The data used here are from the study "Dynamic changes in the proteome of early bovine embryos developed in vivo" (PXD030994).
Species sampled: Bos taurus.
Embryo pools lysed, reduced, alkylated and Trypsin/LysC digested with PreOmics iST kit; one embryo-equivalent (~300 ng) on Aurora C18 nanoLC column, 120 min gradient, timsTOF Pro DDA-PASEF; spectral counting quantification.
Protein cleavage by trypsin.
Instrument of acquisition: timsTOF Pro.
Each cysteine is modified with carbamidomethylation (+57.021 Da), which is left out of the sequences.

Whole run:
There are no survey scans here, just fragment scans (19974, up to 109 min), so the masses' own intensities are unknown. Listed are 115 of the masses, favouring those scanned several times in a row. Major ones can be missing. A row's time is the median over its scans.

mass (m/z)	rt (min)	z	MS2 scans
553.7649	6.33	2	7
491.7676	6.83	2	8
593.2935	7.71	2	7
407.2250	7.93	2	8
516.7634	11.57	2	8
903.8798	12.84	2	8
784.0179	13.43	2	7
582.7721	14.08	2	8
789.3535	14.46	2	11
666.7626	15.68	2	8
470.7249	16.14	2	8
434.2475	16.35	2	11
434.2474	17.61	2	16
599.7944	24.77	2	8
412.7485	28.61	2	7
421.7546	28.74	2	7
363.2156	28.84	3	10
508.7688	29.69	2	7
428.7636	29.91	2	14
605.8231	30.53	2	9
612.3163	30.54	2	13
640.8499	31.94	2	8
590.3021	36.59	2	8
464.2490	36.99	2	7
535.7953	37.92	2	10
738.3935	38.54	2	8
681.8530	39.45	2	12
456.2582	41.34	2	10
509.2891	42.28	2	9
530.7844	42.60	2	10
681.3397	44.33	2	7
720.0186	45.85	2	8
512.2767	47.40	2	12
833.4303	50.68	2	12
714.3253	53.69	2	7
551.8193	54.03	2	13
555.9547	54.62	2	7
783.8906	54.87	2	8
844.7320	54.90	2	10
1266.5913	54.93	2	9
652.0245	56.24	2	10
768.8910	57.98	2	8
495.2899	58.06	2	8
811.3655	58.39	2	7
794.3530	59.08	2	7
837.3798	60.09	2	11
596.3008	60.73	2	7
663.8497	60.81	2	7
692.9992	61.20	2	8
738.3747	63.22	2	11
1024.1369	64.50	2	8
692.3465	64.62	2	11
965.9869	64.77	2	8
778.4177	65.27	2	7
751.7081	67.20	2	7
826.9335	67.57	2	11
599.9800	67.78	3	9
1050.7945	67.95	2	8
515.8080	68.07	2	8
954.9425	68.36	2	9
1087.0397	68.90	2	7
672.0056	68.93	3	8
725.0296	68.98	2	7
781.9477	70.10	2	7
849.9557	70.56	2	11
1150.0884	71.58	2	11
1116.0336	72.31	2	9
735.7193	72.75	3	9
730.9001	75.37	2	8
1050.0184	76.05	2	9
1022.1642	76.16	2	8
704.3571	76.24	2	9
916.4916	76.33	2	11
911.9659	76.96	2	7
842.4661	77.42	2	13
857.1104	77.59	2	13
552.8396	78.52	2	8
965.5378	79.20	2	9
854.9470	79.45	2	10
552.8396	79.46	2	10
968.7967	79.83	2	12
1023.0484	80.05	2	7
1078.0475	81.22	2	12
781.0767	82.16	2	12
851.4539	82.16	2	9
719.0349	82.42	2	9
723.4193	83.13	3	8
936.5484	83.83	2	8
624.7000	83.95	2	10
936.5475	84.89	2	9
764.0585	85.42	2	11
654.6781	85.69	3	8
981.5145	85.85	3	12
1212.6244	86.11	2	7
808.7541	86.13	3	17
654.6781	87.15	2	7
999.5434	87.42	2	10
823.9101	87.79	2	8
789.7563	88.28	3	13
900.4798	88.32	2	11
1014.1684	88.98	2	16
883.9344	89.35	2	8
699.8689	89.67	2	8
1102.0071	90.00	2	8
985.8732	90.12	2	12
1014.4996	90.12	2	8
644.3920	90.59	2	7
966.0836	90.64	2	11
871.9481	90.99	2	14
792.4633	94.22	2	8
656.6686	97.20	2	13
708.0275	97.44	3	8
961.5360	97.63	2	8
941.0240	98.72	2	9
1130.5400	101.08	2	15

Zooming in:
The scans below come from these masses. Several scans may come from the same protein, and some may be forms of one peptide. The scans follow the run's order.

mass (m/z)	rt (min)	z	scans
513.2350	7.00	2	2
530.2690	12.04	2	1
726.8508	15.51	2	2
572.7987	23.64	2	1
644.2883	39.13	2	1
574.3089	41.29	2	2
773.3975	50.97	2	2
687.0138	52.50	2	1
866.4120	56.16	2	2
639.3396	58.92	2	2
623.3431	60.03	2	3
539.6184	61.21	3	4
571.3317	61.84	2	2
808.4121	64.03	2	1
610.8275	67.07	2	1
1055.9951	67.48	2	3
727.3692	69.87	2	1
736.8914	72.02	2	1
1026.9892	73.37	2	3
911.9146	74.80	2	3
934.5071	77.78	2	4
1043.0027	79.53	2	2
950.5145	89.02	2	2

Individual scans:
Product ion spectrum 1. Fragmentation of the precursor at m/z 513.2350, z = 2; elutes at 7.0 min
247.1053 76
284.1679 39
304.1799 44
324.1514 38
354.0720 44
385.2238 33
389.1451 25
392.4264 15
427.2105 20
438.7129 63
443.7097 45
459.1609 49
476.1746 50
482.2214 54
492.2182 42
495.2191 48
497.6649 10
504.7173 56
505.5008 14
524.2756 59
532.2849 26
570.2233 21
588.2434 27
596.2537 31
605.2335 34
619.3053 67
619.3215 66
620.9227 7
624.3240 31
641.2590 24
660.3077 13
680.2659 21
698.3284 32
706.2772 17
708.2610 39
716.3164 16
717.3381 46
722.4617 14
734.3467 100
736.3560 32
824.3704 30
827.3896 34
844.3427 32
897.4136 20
Interpreted peaks:
y6+	734.35
y5+	619.32
p-NH3++	504.72
b4-H2O+	476.17
y2+	284.17
y3+	385.22
y4+	532.28
b3-H2O+	389.15
b5+	641.26
y7+	897.41
Plausible peptides:
1. QYDSFTHK [99%]

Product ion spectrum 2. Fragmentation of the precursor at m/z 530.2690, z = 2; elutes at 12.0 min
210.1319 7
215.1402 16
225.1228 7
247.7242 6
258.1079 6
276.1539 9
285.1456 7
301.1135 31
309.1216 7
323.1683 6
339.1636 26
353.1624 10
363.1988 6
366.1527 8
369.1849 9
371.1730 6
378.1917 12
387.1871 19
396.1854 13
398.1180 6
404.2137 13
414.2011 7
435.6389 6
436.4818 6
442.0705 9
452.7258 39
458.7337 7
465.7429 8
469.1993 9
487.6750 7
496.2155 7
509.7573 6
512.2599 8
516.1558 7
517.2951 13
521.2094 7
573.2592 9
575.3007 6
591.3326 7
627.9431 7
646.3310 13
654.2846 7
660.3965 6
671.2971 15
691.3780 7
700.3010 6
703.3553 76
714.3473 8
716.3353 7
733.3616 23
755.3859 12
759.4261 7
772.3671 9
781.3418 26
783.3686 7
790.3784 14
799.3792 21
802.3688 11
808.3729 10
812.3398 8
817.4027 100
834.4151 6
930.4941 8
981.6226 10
Interpreted peaks:
y7+	817.40
y6+	703.36
int(NGE)	301.11
b3-H2O+	339.16
y7-H2O+	799.38
y3-NH3+	387.19
a2+	215.14
y3+	404.21
y4+	517.30
y5+	646.33
b4-H2O+	396.19
y2+	276.15
y8++	465.74
y8+	930.49
b2-H2O+	225.12
b4+	414.20
int(QE)	258.11
Plausible peptides:
1. EINGEIQEK [99%]

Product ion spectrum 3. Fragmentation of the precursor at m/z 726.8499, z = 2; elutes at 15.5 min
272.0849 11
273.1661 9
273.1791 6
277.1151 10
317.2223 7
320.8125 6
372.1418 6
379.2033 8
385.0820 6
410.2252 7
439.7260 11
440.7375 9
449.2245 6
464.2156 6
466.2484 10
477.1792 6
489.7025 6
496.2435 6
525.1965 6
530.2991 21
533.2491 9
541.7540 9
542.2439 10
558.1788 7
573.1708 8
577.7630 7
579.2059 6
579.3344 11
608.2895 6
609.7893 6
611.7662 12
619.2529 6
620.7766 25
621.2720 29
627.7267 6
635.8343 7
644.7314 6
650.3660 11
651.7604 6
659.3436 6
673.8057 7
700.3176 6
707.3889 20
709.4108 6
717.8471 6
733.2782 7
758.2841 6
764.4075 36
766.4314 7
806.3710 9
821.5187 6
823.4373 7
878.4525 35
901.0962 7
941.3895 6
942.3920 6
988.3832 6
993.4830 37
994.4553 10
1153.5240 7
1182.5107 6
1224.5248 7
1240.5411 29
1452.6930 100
Interpreted peaks:
p+	1452.69
y11+	993.48
y8+	764.41
y10+	878.45
y13+	1240.54
y13++	620.78
y7+	707.39
y13-H2O++	611.77
y5+	579.33
y6+	650.37
y10++	439.73
y4+	466.25
int(ALGH)	379.20
y12+	1153.52
p-H2O++	717.85
y4-NH3+	449.22
Plausible peptides:
1. VISCDGGGGALGHPR [99%]

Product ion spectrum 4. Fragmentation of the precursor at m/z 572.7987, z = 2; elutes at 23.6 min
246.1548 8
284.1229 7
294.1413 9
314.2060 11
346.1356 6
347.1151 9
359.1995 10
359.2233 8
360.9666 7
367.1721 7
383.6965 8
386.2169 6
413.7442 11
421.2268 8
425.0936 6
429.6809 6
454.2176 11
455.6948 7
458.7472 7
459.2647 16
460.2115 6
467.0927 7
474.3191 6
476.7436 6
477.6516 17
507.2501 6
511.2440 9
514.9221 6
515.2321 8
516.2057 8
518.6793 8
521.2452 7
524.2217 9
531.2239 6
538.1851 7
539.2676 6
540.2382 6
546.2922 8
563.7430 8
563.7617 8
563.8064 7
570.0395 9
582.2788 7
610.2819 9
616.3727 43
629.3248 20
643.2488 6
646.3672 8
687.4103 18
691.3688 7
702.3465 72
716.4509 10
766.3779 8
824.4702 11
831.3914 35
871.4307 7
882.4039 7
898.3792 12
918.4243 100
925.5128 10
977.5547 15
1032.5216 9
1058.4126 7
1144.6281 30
Interpreted peaks:
y9+	918.42
y7+	702.35
y8+	831.39
y4+	459.26
b3+	314.21
y2+	246.15
y10-H2O++	507.25
Plausible peptides:
1. LLSEGADVNAR [99%]

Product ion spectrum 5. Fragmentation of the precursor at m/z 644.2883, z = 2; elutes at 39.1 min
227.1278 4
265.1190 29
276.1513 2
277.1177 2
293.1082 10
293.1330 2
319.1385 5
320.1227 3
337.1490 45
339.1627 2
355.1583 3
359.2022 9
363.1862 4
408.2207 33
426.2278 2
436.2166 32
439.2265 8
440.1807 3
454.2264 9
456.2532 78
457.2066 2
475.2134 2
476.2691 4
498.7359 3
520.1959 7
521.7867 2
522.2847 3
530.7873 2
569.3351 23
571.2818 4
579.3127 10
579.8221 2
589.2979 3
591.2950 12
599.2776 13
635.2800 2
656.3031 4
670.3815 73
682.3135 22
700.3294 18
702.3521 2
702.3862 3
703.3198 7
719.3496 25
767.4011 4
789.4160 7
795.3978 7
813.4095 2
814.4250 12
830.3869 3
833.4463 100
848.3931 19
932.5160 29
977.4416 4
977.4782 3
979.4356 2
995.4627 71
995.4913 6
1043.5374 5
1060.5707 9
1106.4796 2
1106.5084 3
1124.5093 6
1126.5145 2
Interpreted peaks:
y8+	995.46
a2+	265.12
y6+	719.35
y7+	848.39
y5+	591.30
b2+	293.11
y9+	1124.51
y8-H2O+	977.44
y3+	363.19
y4+	476.27
y7-H2O+	830.39
y9-H2O+	1106.51
b3+	440.18
y2+	276.15
p-H2O++	635.28
Plausible peptides:
1. YEFEQDLSEK [99%]

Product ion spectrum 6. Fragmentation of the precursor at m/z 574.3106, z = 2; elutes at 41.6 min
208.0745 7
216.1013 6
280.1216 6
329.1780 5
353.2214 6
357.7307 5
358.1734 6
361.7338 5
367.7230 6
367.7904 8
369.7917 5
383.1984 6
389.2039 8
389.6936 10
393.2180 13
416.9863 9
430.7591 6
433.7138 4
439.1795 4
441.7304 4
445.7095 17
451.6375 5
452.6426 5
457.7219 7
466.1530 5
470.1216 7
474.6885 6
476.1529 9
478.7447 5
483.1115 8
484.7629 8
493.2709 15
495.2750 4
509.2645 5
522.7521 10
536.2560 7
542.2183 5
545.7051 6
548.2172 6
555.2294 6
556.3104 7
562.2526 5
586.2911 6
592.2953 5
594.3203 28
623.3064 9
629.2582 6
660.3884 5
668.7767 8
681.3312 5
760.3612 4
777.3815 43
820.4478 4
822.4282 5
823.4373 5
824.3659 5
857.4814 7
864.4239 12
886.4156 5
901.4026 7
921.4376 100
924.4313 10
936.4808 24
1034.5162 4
Interpreted peaks: no ion series assigned
Plausible peptides: not identified

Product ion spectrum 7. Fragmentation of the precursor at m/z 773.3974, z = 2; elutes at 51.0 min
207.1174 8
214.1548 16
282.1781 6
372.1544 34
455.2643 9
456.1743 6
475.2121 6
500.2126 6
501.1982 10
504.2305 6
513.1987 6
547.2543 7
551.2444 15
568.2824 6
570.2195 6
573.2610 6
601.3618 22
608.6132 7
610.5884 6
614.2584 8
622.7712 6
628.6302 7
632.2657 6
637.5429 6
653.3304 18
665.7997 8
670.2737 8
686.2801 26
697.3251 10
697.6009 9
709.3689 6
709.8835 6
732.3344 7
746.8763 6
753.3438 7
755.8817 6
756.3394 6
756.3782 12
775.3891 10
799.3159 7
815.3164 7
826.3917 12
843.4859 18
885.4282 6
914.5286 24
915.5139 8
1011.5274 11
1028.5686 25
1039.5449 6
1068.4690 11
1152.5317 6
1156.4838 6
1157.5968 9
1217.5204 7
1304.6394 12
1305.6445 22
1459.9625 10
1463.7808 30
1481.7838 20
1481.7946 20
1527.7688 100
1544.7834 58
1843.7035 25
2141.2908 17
Interpreted peaks:
b3-NH3+	372.15
b6-NH3+	686.28
y9+	1028.57
y8+	914.53
y5+	601.36
y7+	843.49
a2+	214.15
y11+	1304.64
y9-NH3+	1011.53
b4-NH3+	501.20
y10+	1157.60
b5-H2O+	614.26
b7-NH3+	815.32
b4-H2O+	500.21
b10-NH3+	1156.48
b5+	632.27
y12++	709.37
Plausible peptides:
1. QIM(+15.99)ENAEINNIIK [99%]

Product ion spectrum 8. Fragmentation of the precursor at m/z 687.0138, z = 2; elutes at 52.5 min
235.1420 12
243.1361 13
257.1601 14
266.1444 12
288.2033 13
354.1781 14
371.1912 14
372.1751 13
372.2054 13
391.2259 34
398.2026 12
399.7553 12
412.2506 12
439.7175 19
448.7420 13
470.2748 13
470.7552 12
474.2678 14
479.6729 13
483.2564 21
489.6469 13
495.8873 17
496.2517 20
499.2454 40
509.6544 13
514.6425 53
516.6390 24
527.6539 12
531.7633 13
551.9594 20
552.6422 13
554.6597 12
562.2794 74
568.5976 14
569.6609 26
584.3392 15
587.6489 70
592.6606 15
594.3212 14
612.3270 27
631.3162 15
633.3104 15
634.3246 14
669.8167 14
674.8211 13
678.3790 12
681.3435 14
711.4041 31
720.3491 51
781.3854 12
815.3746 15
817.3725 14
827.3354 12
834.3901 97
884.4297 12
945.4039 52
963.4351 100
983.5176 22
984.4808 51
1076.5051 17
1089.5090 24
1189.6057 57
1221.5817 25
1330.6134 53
Interpreted peaks: no ion series assigned
Plausible peptides: no peptide assigned

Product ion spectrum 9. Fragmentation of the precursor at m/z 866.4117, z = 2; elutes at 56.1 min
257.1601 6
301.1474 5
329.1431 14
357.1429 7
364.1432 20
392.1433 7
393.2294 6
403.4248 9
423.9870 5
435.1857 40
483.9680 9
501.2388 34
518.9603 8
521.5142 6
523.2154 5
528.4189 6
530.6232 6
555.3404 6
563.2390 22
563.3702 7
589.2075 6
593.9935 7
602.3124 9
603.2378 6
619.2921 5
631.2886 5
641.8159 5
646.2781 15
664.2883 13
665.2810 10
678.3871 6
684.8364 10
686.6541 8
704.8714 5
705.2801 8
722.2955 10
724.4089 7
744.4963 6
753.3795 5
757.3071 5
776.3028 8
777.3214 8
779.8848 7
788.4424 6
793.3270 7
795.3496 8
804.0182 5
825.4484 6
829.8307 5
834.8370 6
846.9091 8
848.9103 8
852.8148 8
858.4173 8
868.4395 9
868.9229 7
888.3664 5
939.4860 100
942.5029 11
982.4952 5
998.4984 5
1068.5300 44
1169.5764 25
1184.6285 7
Interpreted peaks:
y7+	939.49
y8+	1068.53
b4+	435.19
y3+	501.24
y9+	1169.58
b5+	563.24
b3+	364.14
b6-H2O+	646.28
int(EAQ)	329.14
b6+	664.29
y11++	684.84
int(PVLEY)	602.31
b7-NH3+	776.30
b7+	793.33
int(AQT)	301.15
Plausible peptides:
1. AYEAQTEPVLEYYR [90%]

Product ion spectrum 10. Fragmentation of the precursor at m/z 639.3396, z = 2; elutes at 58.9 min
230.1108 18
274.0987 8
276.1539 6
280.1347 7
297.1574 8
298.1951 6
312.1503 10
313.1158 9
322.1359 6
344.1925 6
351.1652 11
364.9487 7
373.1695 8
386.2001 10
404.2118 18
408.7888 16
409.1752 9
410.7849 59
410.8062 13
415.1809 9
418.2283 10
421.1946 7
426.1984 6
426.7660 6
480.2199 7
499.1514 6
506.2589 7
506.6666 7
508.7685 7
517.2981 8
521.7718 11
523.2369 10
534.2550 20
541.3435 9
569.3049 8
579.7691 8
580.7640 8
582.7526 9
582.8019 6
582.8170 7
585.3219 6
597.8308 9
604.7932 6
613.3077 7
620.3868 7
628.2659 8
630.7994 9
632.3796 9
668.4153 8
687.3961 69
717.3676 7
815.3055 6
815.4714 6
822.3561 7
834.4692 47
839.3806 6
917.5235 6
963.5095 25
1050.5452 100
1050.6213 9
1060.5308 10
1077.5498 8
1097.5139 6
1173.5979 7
Interpreted peaks:
y9+	1050.55
y6+	687.40
y7+	834.47
y8+	963.51
y3+	404.21
y3-H2O+	386.20
b3-H2O+	297.16
y4+	517.30
y2+	276.15
b4-H2O+	426.20
Plausible peptides:
1. NLSEFGLIQEK [99%]

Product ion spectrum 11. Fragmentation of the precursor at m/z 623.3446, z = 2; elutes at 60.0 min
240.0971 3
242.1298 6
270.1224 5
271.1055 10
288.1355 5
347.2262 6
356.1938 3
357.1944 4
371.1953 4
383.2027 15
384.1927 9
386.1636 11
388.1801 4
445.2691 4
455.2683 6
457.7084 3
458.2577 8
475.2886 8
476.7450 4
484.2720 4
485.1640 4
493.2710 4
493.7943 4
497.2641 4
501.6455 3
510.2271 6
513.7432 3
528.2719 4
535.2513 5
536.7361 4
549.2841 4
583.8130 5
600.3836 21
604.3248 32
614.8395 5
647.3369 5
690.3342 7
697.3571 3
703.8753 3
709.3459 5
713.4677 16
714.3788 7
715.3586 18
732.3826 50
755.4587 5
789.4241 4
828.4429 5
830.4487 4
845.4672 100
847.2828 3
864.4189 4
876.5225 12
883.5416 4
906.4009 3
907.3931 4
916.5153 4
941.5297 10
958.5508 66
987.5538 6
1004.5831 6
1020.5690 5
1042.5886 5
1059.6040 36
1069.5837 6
Interpreted peaks:
y7+	845.47
y8+	958.55
y9+	1059.60
b3-H2O+	383.20
y8-NH3+	941.53
y6-H2O+	714.38
p-NH3++	614.84
y9-NH3+	1042.59
y7-NH3+	828.44
b2+	288.14
b2-H2O+	270.12
Plausible peptides:
1. WTLLQERATK [60%]
2. other [40%]
Likely co-fragmented peptide: LEQYLLAIQR/2 at m/z 623.86, with b3+ 371.20, y5+ 600.38, b5+ 647.34, y6+ 713.47, y8+ 1004.58

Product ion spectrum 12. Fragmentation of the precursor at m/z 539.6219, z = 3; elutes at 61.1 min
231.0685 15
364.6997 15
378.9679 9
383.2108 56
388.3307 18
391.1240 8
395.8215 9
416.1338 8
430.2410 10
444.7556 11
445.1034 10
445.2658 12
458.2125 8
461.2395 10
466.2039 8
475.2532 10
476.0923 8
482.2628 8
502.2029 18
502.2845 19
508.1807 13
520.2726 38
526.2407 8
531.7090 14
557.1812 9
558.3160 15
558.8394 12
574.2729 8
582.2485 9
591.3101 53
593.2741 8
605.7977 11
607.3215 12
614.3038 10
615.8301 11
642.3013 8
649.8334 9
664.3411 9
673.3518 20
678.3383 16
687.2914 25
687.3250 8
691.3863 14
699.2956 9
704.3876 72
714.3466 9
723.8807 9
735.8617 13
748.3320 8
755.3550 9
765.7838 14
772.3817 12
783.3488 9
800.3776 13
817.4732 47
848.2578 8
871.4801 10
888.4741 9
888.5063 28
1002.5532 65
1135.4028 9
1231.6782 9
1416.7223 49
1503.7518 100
Interpreted peaks:
y14+	1503.75
y6+	704.39
y9+	1002.55
y3+	383.21
y5+	591.31
y13+	1416.72
y7+	817.47
y4+	520.27
y8+	888.51
y12++	673.35
b5+	502.20
y10++	558.32
b8+	800.38
y11-NH3++	607.32
a8+	772.38
y8++	444.76
y11++	615.83
y8-NH3+	871.48
b8-NH3+	783.35
y12-H2O++	664.34
y5-NH3+	574.27
Plausible peptides:
1. LSADDLNALIAHAHR [99%]

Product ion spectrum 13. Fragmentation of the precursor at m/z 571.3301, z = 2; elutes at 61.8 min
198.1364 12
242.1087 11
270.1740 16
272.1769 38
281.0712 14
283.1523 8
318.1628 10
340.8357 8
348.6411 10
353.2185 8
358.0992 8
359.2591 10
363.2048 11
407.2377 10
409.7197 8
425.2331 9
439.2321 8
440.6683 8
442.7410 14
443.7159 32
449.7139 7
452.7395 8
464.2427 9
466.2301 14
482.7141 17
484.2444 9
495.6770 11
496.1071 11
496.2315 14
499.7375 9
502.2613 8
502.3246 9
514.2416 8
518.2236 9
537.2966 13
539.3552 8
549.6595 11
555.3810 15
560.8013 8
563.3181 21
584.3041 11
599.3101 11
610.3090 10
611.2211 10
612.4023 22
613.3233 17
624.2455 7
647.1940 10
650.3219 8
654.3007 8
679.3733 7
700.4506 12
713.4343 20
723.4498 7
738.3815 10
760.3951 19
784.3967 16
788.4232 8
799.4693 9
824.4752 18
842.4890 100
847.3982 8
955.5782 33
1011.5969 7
Interpreted peaks:
y8+	842.49
y9+	955.58
y6+	612.40
y8-H2O+	824.48
y5+	555.38
y3+	359.26
Plausible peptides:
1. WLETGPVVLK [99%]

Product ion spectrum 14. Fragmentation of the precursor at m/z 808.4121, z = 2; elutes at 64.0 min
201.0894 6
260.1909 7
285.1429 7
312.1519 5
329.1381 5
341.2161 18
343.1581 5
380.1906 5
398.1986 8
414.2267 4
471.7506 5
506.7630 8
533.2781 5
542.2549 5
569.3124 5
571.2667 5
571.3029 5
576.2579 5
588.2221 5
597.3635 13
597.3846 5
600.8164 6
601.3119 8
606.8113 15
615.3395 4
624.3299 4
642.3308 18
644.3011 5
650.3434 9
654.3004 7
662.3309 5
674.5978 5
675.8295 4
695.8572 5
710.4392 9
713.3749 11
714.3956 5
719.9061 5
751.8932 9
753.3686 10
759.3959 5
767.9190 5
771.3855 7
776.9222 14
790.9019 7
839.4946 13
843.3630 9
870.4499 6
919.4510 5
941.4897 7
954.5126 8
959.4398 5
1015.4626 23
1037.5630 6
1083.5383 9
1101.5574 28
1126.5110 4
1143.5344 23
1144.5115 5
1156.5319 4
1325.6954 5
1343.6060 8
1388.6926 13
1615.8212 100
Interpreted peaks:
p+	1615.82
y9+	1101.56
y11-H2O++	642.33
y12+	1388.69
y5+	597.36
y7+	839.49
y9-H2O+	1083.54
b4-H2O+	398.20
y8+	954.51
y9-CH4SO+	1037.56
y10++	600.82
b6-H2O+	644.30
b6+	662.33
int(EIH)	380.19
b10+	1156.53
Plausible peptides:
1. NLSTVM(+15.99)DEIHTVLK [90%]

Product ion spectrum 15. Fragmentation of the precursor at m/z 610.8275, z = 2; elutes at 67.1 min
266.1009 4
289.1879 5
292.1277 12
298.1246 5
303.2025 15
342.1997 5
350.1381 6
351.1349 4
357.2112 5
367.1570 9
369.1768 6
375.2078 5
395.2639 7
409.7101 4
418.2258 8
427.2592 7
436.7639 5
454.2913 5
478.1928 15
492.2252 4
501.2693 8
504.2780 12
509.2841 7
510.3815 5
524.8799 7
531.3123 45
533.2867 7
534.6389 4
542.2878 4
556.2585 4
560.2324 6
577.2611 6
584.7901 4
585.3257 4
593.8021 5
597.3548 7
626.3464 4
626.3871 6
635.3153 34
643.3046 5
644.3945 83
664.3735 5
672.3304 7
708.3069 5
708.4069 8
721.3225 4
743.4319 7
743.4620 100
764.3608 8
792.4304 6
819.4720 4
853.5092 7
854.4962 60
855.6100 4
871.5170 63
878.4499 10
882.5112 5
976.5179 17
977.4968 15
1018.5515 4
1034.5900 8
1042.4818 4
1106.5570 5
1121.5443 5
Interpreted peaks:
y7+	743.46
y6+	644.39
y8+	871.52
y8-NH3+	854.50
y5+	531.31
y3+	303.20
b4+	478.19
int(YQVI)	504.28
int(YQ)	292.13
y4+	418.23
y9+	1034.59
y9-NH3++	509.28
b6-H2O+	672.33
y8-H2O+	853.51
y8-H2O++	427.26
y6-H2O+	626.39
b3+	350.14
b5+	577.26
b5-NH3+	560.23
Plausible peptides:
1. DAYQVILDGVK [99%]
Likely co-fragmented peptide: IEVIEIMTDR/2 at m/z 609.82, with b3+ 342.20, y5+ 635.32, y6+ 764.36, y8+ 976.52

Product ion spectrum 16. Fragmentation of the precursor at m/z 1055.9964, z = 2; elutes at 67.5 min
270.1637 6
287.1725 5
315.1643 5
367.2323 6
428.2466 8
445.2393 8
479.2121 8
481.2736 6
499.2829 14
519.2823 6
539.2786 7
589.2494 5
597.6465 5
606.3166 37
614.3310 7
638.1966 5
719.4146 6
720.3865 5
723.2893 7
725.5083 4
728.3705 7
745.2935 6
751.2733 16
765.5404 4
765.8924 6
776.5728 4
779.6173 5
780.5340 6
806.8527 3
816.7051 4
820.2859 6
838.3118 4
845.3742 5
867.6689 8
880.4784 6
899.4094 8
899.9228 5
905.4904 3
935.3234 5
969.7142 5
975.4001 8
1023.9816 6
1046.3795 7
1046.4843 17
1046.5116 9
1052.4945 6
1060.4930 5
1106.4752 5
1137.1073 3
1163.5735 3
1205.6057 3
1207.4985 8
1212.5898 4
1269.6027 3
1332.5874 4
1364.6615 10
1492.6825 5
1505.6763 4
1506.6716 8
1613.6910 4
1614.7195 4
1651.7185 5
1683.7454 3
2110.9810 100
Interpreted peaks:
p+	2110.98
y6+	606.32
b5+	499.28
b4+	428.25
b15+ isotope	1506.67
y4-NH3+	445.24
b6-NH3+	539.28
b8+	728.37
b5-H2O+	481.27
y5+	519.28
y7+	719.41
a3+	287.17
b3+	315.16
b15+	1505.68
y16++	806.85
y17+	1683.75
y9+	905.49
Plausible peptides:
1. NSLLAGGDDDTM(+15.99)SVISGISSR [90%]

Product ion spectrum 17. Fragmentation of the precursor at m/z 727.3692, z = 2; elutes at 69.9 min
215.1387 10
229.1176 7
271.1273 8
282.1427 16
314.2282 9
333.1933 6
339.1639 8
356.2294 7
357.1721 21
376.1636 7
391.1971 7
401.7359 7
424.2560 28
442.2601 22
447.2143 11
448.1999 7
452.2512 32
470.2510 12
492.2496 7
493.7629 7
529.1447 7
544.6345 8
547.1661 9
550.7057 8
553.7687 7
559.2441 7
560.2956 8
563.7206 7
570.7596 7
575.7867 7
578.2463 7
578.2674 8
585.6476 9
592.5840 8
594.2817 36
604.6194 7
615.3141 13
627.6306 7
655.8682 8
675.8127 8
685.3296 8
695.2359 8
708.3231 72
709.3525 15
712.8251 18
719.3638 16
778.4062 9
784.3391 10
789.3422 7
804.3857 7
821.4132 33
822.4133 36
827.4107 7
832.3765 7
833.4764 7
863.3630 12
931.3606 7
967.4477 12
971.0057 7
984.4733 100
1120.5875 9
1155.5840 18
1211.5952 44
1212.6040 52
Interpreted peaks:
y8+	984.47
y6+	708.32
y11+ isotope	1212.60
y11+	1211.60
y5+	594.28
y7+	821.41
b5-H2O+	452.25
a5+	442.26
b4+	357.17
b3-H2O+	282.14
b6-H2O+	615.31
y8-NH3+	967.45
b5+	470.25
y4+	447.21
a2+	215.14
b4-H2O+	339.16
y7-NH3+	804.39
Plausible peptides:
1. ELGGLYINFNADK [99%]

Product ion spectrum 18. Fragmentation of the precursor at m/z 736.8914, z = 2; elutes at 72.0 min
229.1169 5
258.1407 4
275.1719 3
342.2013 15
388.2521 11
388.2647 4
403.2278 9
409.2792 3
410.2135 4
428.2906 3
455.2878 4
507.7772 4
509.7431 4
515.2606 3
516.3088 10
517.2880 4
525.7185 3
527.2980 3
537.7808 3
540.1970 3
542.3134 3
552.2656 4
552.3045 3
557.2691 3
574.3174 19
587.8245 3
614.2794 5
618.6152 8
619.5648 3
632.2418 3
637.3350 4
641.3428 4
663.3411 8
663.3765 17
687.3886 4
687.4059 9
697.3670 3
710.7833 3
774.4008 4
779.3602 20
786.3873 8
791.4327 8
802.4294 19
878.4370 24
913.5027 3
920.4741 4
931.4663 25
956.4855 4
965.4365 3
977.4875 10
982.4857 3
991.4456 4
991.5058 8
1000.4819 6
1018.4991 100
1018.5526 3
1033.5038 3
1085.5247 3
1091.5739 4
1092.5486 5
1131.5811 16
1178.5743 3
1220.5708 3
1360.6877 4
Interpreted peaks:
y9+	1018.50
y8+	931.47
y7+	802.43
y5+	574.32
y10+	1131.58
b3+	342.20
y3+	388.25
y6+	687.41
b7+	786.39
y9-H2O+	1000.48
b2+	229.12
y4+	517.29
b9+	956.49
b4+	455.29
y2-NH3+	258.14
y9++	509.74
b5+	542.31
y2+	275.17
b10+	1085.52
Plausible peptides:
1. LDIISEDIGELQK [99%]

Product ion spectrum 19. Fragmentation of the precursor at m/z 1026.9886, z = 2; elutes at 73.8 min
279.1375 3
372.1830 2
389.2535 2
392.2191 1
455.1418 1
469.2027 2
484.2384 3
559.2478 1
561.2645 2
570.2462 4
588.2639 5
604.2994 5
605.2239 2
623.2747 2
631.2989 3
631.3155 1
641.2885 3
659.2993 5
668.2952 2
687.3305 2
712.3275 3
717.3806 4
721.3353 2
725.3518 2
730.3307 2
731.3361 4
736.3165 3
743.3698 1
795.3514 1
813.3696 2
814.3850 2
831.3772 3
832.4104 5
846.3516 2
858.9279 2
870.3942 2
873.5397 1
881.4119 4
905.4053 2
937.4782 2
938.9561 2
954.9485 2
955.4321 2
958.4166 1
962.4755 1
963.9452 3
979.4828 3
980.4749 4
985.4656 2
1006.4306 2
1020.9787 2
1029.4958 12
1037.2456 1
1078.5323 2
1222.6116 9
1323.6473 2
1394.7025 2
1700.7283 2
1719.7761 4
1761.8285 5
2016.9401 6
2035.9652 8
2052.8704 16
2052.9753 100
Interpreted peaks:
p+	2052.98
y11+	1222.61
y5+	604.30
b8+	659.30
y7+	832.41
b7+	588.26
y6+	717.38
b7-H2O+	570.25
b9-H2O+	712.33
b10+	831.38
b8-H2O+	641.29
a8+	631.30
y8+	979.48
b11-H2O+	870.39
y19-H2O++	938.96
b5+	372.18
y7-H2O+	814.39
b9+	730.33
y13+	1394.70
y9+	1078.53
b6-H2O+	469.20
b10-H2O+	813.37
y12+	1323.65
y8-NH3+	962.48
Plausible peptides:
1. GTGGVDTAATGSVFDISNLDR [99%]

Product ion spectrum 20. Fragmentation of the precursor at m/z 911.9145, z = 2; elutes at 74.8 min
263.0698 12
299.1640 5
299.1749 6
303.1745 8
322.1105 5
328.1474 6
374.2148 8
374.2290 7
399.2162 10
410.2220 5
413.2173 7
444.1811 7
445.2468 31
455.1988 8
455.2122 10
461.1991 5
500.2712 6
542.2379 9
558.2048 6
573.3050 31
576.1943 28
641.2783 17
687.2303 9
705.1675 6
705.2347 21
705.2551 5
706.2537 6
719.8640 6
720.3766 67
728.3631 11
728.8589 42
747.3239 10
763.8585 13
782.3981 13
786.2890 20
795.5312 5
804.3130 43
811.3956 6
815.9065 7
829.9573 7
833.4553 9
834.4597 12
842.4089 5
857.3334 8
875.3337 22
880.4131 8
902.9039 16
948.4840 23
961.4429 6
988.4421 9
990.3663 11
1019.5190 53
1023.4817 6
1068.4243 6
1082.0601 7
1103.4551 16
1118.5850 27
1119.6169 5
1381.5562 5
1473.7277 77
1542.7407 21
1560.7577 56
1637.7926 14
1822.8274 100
Interpreted peaks:
p+	1822.83
y13+	1473.73
y6+	720.38
y14+	1560.76
y9+	1019.52
b7+	804.31
y13-NH3++	728.86
y4+	445.25
y5+	573.31
b5+	576.19
y10+	1118.59
y8+	948.48
b8+	875.33
b6+	705.23
y14-H2O+	1542.74
b7-H2O+	786.29
int(PEEVAD)	641.28
b10+	1103.46
p-H2O++	902.90
b2+	263.07
y13-H2O++	728.36
b9+	990.37
int(PEEV)	455.21
b6-H2O+	687.23
y7+	833.46
y2+	303.17
y3+	374.21
b8-H2O+	857.33
a3+	322.11
Plausible peptides:
1. DM(+15.99)SPEEVADLFQAAQR [99%]

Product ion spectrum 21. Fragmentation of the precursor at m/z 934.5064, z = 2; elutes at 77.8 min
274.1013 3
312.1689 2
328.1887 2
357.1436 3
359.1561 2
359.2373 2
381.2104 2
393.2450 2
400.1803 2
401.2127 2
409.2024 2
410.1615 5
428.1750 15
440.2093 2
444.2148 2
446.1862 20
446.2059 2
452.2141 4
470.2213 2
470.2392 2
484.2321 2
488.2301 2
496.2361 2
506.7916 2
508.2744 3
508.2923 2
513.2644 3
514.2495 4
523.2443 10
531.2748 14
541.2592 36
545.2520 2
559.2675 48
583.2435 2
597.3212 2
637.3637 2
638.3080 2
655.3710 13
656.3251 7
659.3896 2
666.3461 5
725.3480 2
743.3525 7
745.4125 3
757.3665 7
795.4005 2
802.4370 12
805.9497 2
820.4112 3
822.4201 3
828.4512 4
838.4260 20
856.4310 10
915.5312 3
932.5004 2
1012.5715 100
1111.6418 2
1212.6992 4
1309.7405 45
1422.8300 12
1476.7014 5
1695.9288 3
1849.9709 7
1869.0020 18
Interpreted peaks:
y10+	1012.57
b6+	559.27
y13+	1309.74
b6-H2O+	541.26
b9-H2O+	838.43
b5+	446.19
b5-H2O+	428.18
a6+	531.27
y13++	655.37
y8+	802.44
y14+	1422.83
b9+	856.43
b7+	656.33
b8+	757.37
y12+	1212.70
y7+	745.41
y17+	1695.93
y9+	915.53
int(SAD)	274.10
y10++	506.79
y3+	359.24
y11+	1111.64
b7-H2O+	638.31
Plausible peptides:
1. TASADLPTVPLGSAVEAIR [99%]

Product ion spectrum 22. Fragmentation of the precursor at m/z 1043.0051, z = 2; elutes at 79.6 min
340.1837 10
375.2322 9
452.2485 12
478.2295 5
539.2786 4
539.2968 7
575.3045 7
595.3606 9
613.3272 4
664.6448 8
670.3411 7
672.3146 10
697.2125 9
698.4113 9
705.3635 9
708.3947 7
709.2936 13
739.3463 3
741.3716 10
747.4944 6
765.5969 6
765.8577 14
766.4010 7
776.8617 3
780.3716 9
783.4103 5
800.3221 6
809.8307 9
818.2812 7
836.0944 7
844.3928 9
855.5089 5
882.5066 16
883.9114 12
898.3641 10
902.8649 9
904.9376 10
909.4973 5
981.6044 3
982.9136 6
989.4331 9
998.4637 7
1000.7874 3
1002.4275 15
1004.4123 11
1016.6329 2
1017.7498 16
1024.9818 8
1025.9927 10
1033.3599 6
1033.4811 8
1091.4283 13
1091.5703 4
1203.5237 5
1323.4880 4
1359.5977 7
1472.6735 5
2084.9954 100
Interpreted peaks:
b10+	882.51
y6+	709.29
b5-NH3+	452.25
y16++	844.39
y12+	1359.60
b9-NH3+	766.40
b8-H2O+	708.39
y13+	1472.67
y10+	1203.52
b7+	613.33
b6-NH3+	539.28
Plausible peptides:
1. NGLLASGIGVISFM(+15.99)QSDM(+15.99)GR [90%]

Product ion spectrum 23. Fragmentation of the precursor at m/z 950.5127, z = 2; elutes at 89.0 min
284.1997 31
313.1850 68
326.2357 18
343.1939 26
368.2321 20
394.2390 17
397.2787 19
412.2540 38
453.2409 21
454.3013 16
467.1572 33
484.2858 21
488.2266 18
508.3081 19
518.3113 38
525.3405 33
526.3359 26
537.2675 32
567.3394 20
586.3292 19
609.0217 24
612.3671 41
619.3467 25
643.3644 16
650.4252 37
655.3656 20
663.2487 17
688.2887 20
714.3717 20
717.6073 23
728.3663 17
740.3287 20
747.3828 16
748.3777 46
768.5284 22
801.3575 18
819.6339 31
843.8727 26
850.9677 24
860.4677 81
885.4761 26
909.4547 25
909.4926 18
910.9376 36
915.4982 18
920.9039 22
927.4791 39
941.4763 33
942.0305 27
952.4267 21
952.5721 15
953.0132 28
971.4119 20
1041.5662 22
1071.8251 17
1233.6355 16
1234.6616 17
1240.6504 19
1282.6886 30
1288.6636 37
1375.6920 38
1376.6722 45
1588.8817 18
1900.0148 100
Interpreted peaks:
p+	1900.01
y7+	860.47
b3+	313.19
b6+	612.37
b9+	927.48
b4+	412.25
y12+	1375.69
y11+	1288.66
b5+	525.34
b12+	1282.69
int(TLQ)	343.19
b9-H2O+	909.45
y15++	850.97
b5-NH3+	508.31
b4-H2O+	394.24
int(QLVL)	454.30
y6+	747.38
Plausible peptides:
1. AQLVLSGEELLETLQEK [99%]

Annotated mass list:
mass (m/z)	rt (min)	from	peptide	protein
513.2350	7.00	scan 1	QYDSFTHK	TMED3
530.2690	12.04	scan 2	EINGEIQEK	DDX21
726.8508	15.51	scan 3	VISCDGGGGALGHPR	NDUFS6
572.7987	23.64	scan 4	LLSEGADVNAR	CLPB
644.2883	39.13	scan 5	YEFEQDLSEK	IMMT
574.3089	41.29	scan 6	no label	-
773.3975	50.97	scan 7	QIM(+15.99)ENAEINNIIK	TOP2A
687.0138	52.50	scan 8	no label	-
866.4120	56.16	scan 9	AYEAQTEPVLEYYR	AK3
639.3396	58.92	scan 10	NLSEFGLIQEK	ACAD9
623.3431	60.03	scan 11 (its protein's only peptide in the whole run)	WTLLQERATK (uncertain)	SORCS2, if the peptide is right (rests on one peptide)
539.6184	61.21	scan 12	LSADDLNALIAHAHR	IMMT
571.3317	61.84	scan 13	WLETGPVVLK	PTK7
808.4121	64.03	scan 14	NLSTVM(+15.99)DEIHTVLK	CCAR1
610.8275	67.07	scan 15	DAYQVILDGVK	API5
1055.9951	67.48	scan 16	NSLLAGGDDDTM(+15.99)SVISGISSR	STAG2
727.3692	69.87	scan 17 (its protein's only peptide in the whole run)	ELGGLYINFNADK	DNTTIP2 (rests on one peptide)
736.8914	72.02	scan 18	LDIISEDIGELQK	NUP54
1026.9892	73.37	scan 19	GTGGVDTAATGSVFDISNLDR	CKMT1
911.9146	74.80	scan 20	DM(+15.99)SPEEVADLFQAAQR	FHIT
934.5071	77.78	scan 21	TASADLPTVPLGSAVEAIR	IMMT
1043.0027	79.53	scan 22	NGLLASGIGVISFM(+15.99)QSDM(+15.99)GR	TMEM160
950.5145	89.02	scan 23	AQLVLSGEELLETLQEK	GCLC

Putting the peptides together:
- Scans 5, 12 and 21: 3 peptides of MICOS complex subunit MIC60 (IMMT, F1MXX0). These scans cover residues 380-394, 491-500 and 566-584 of its 749 residues.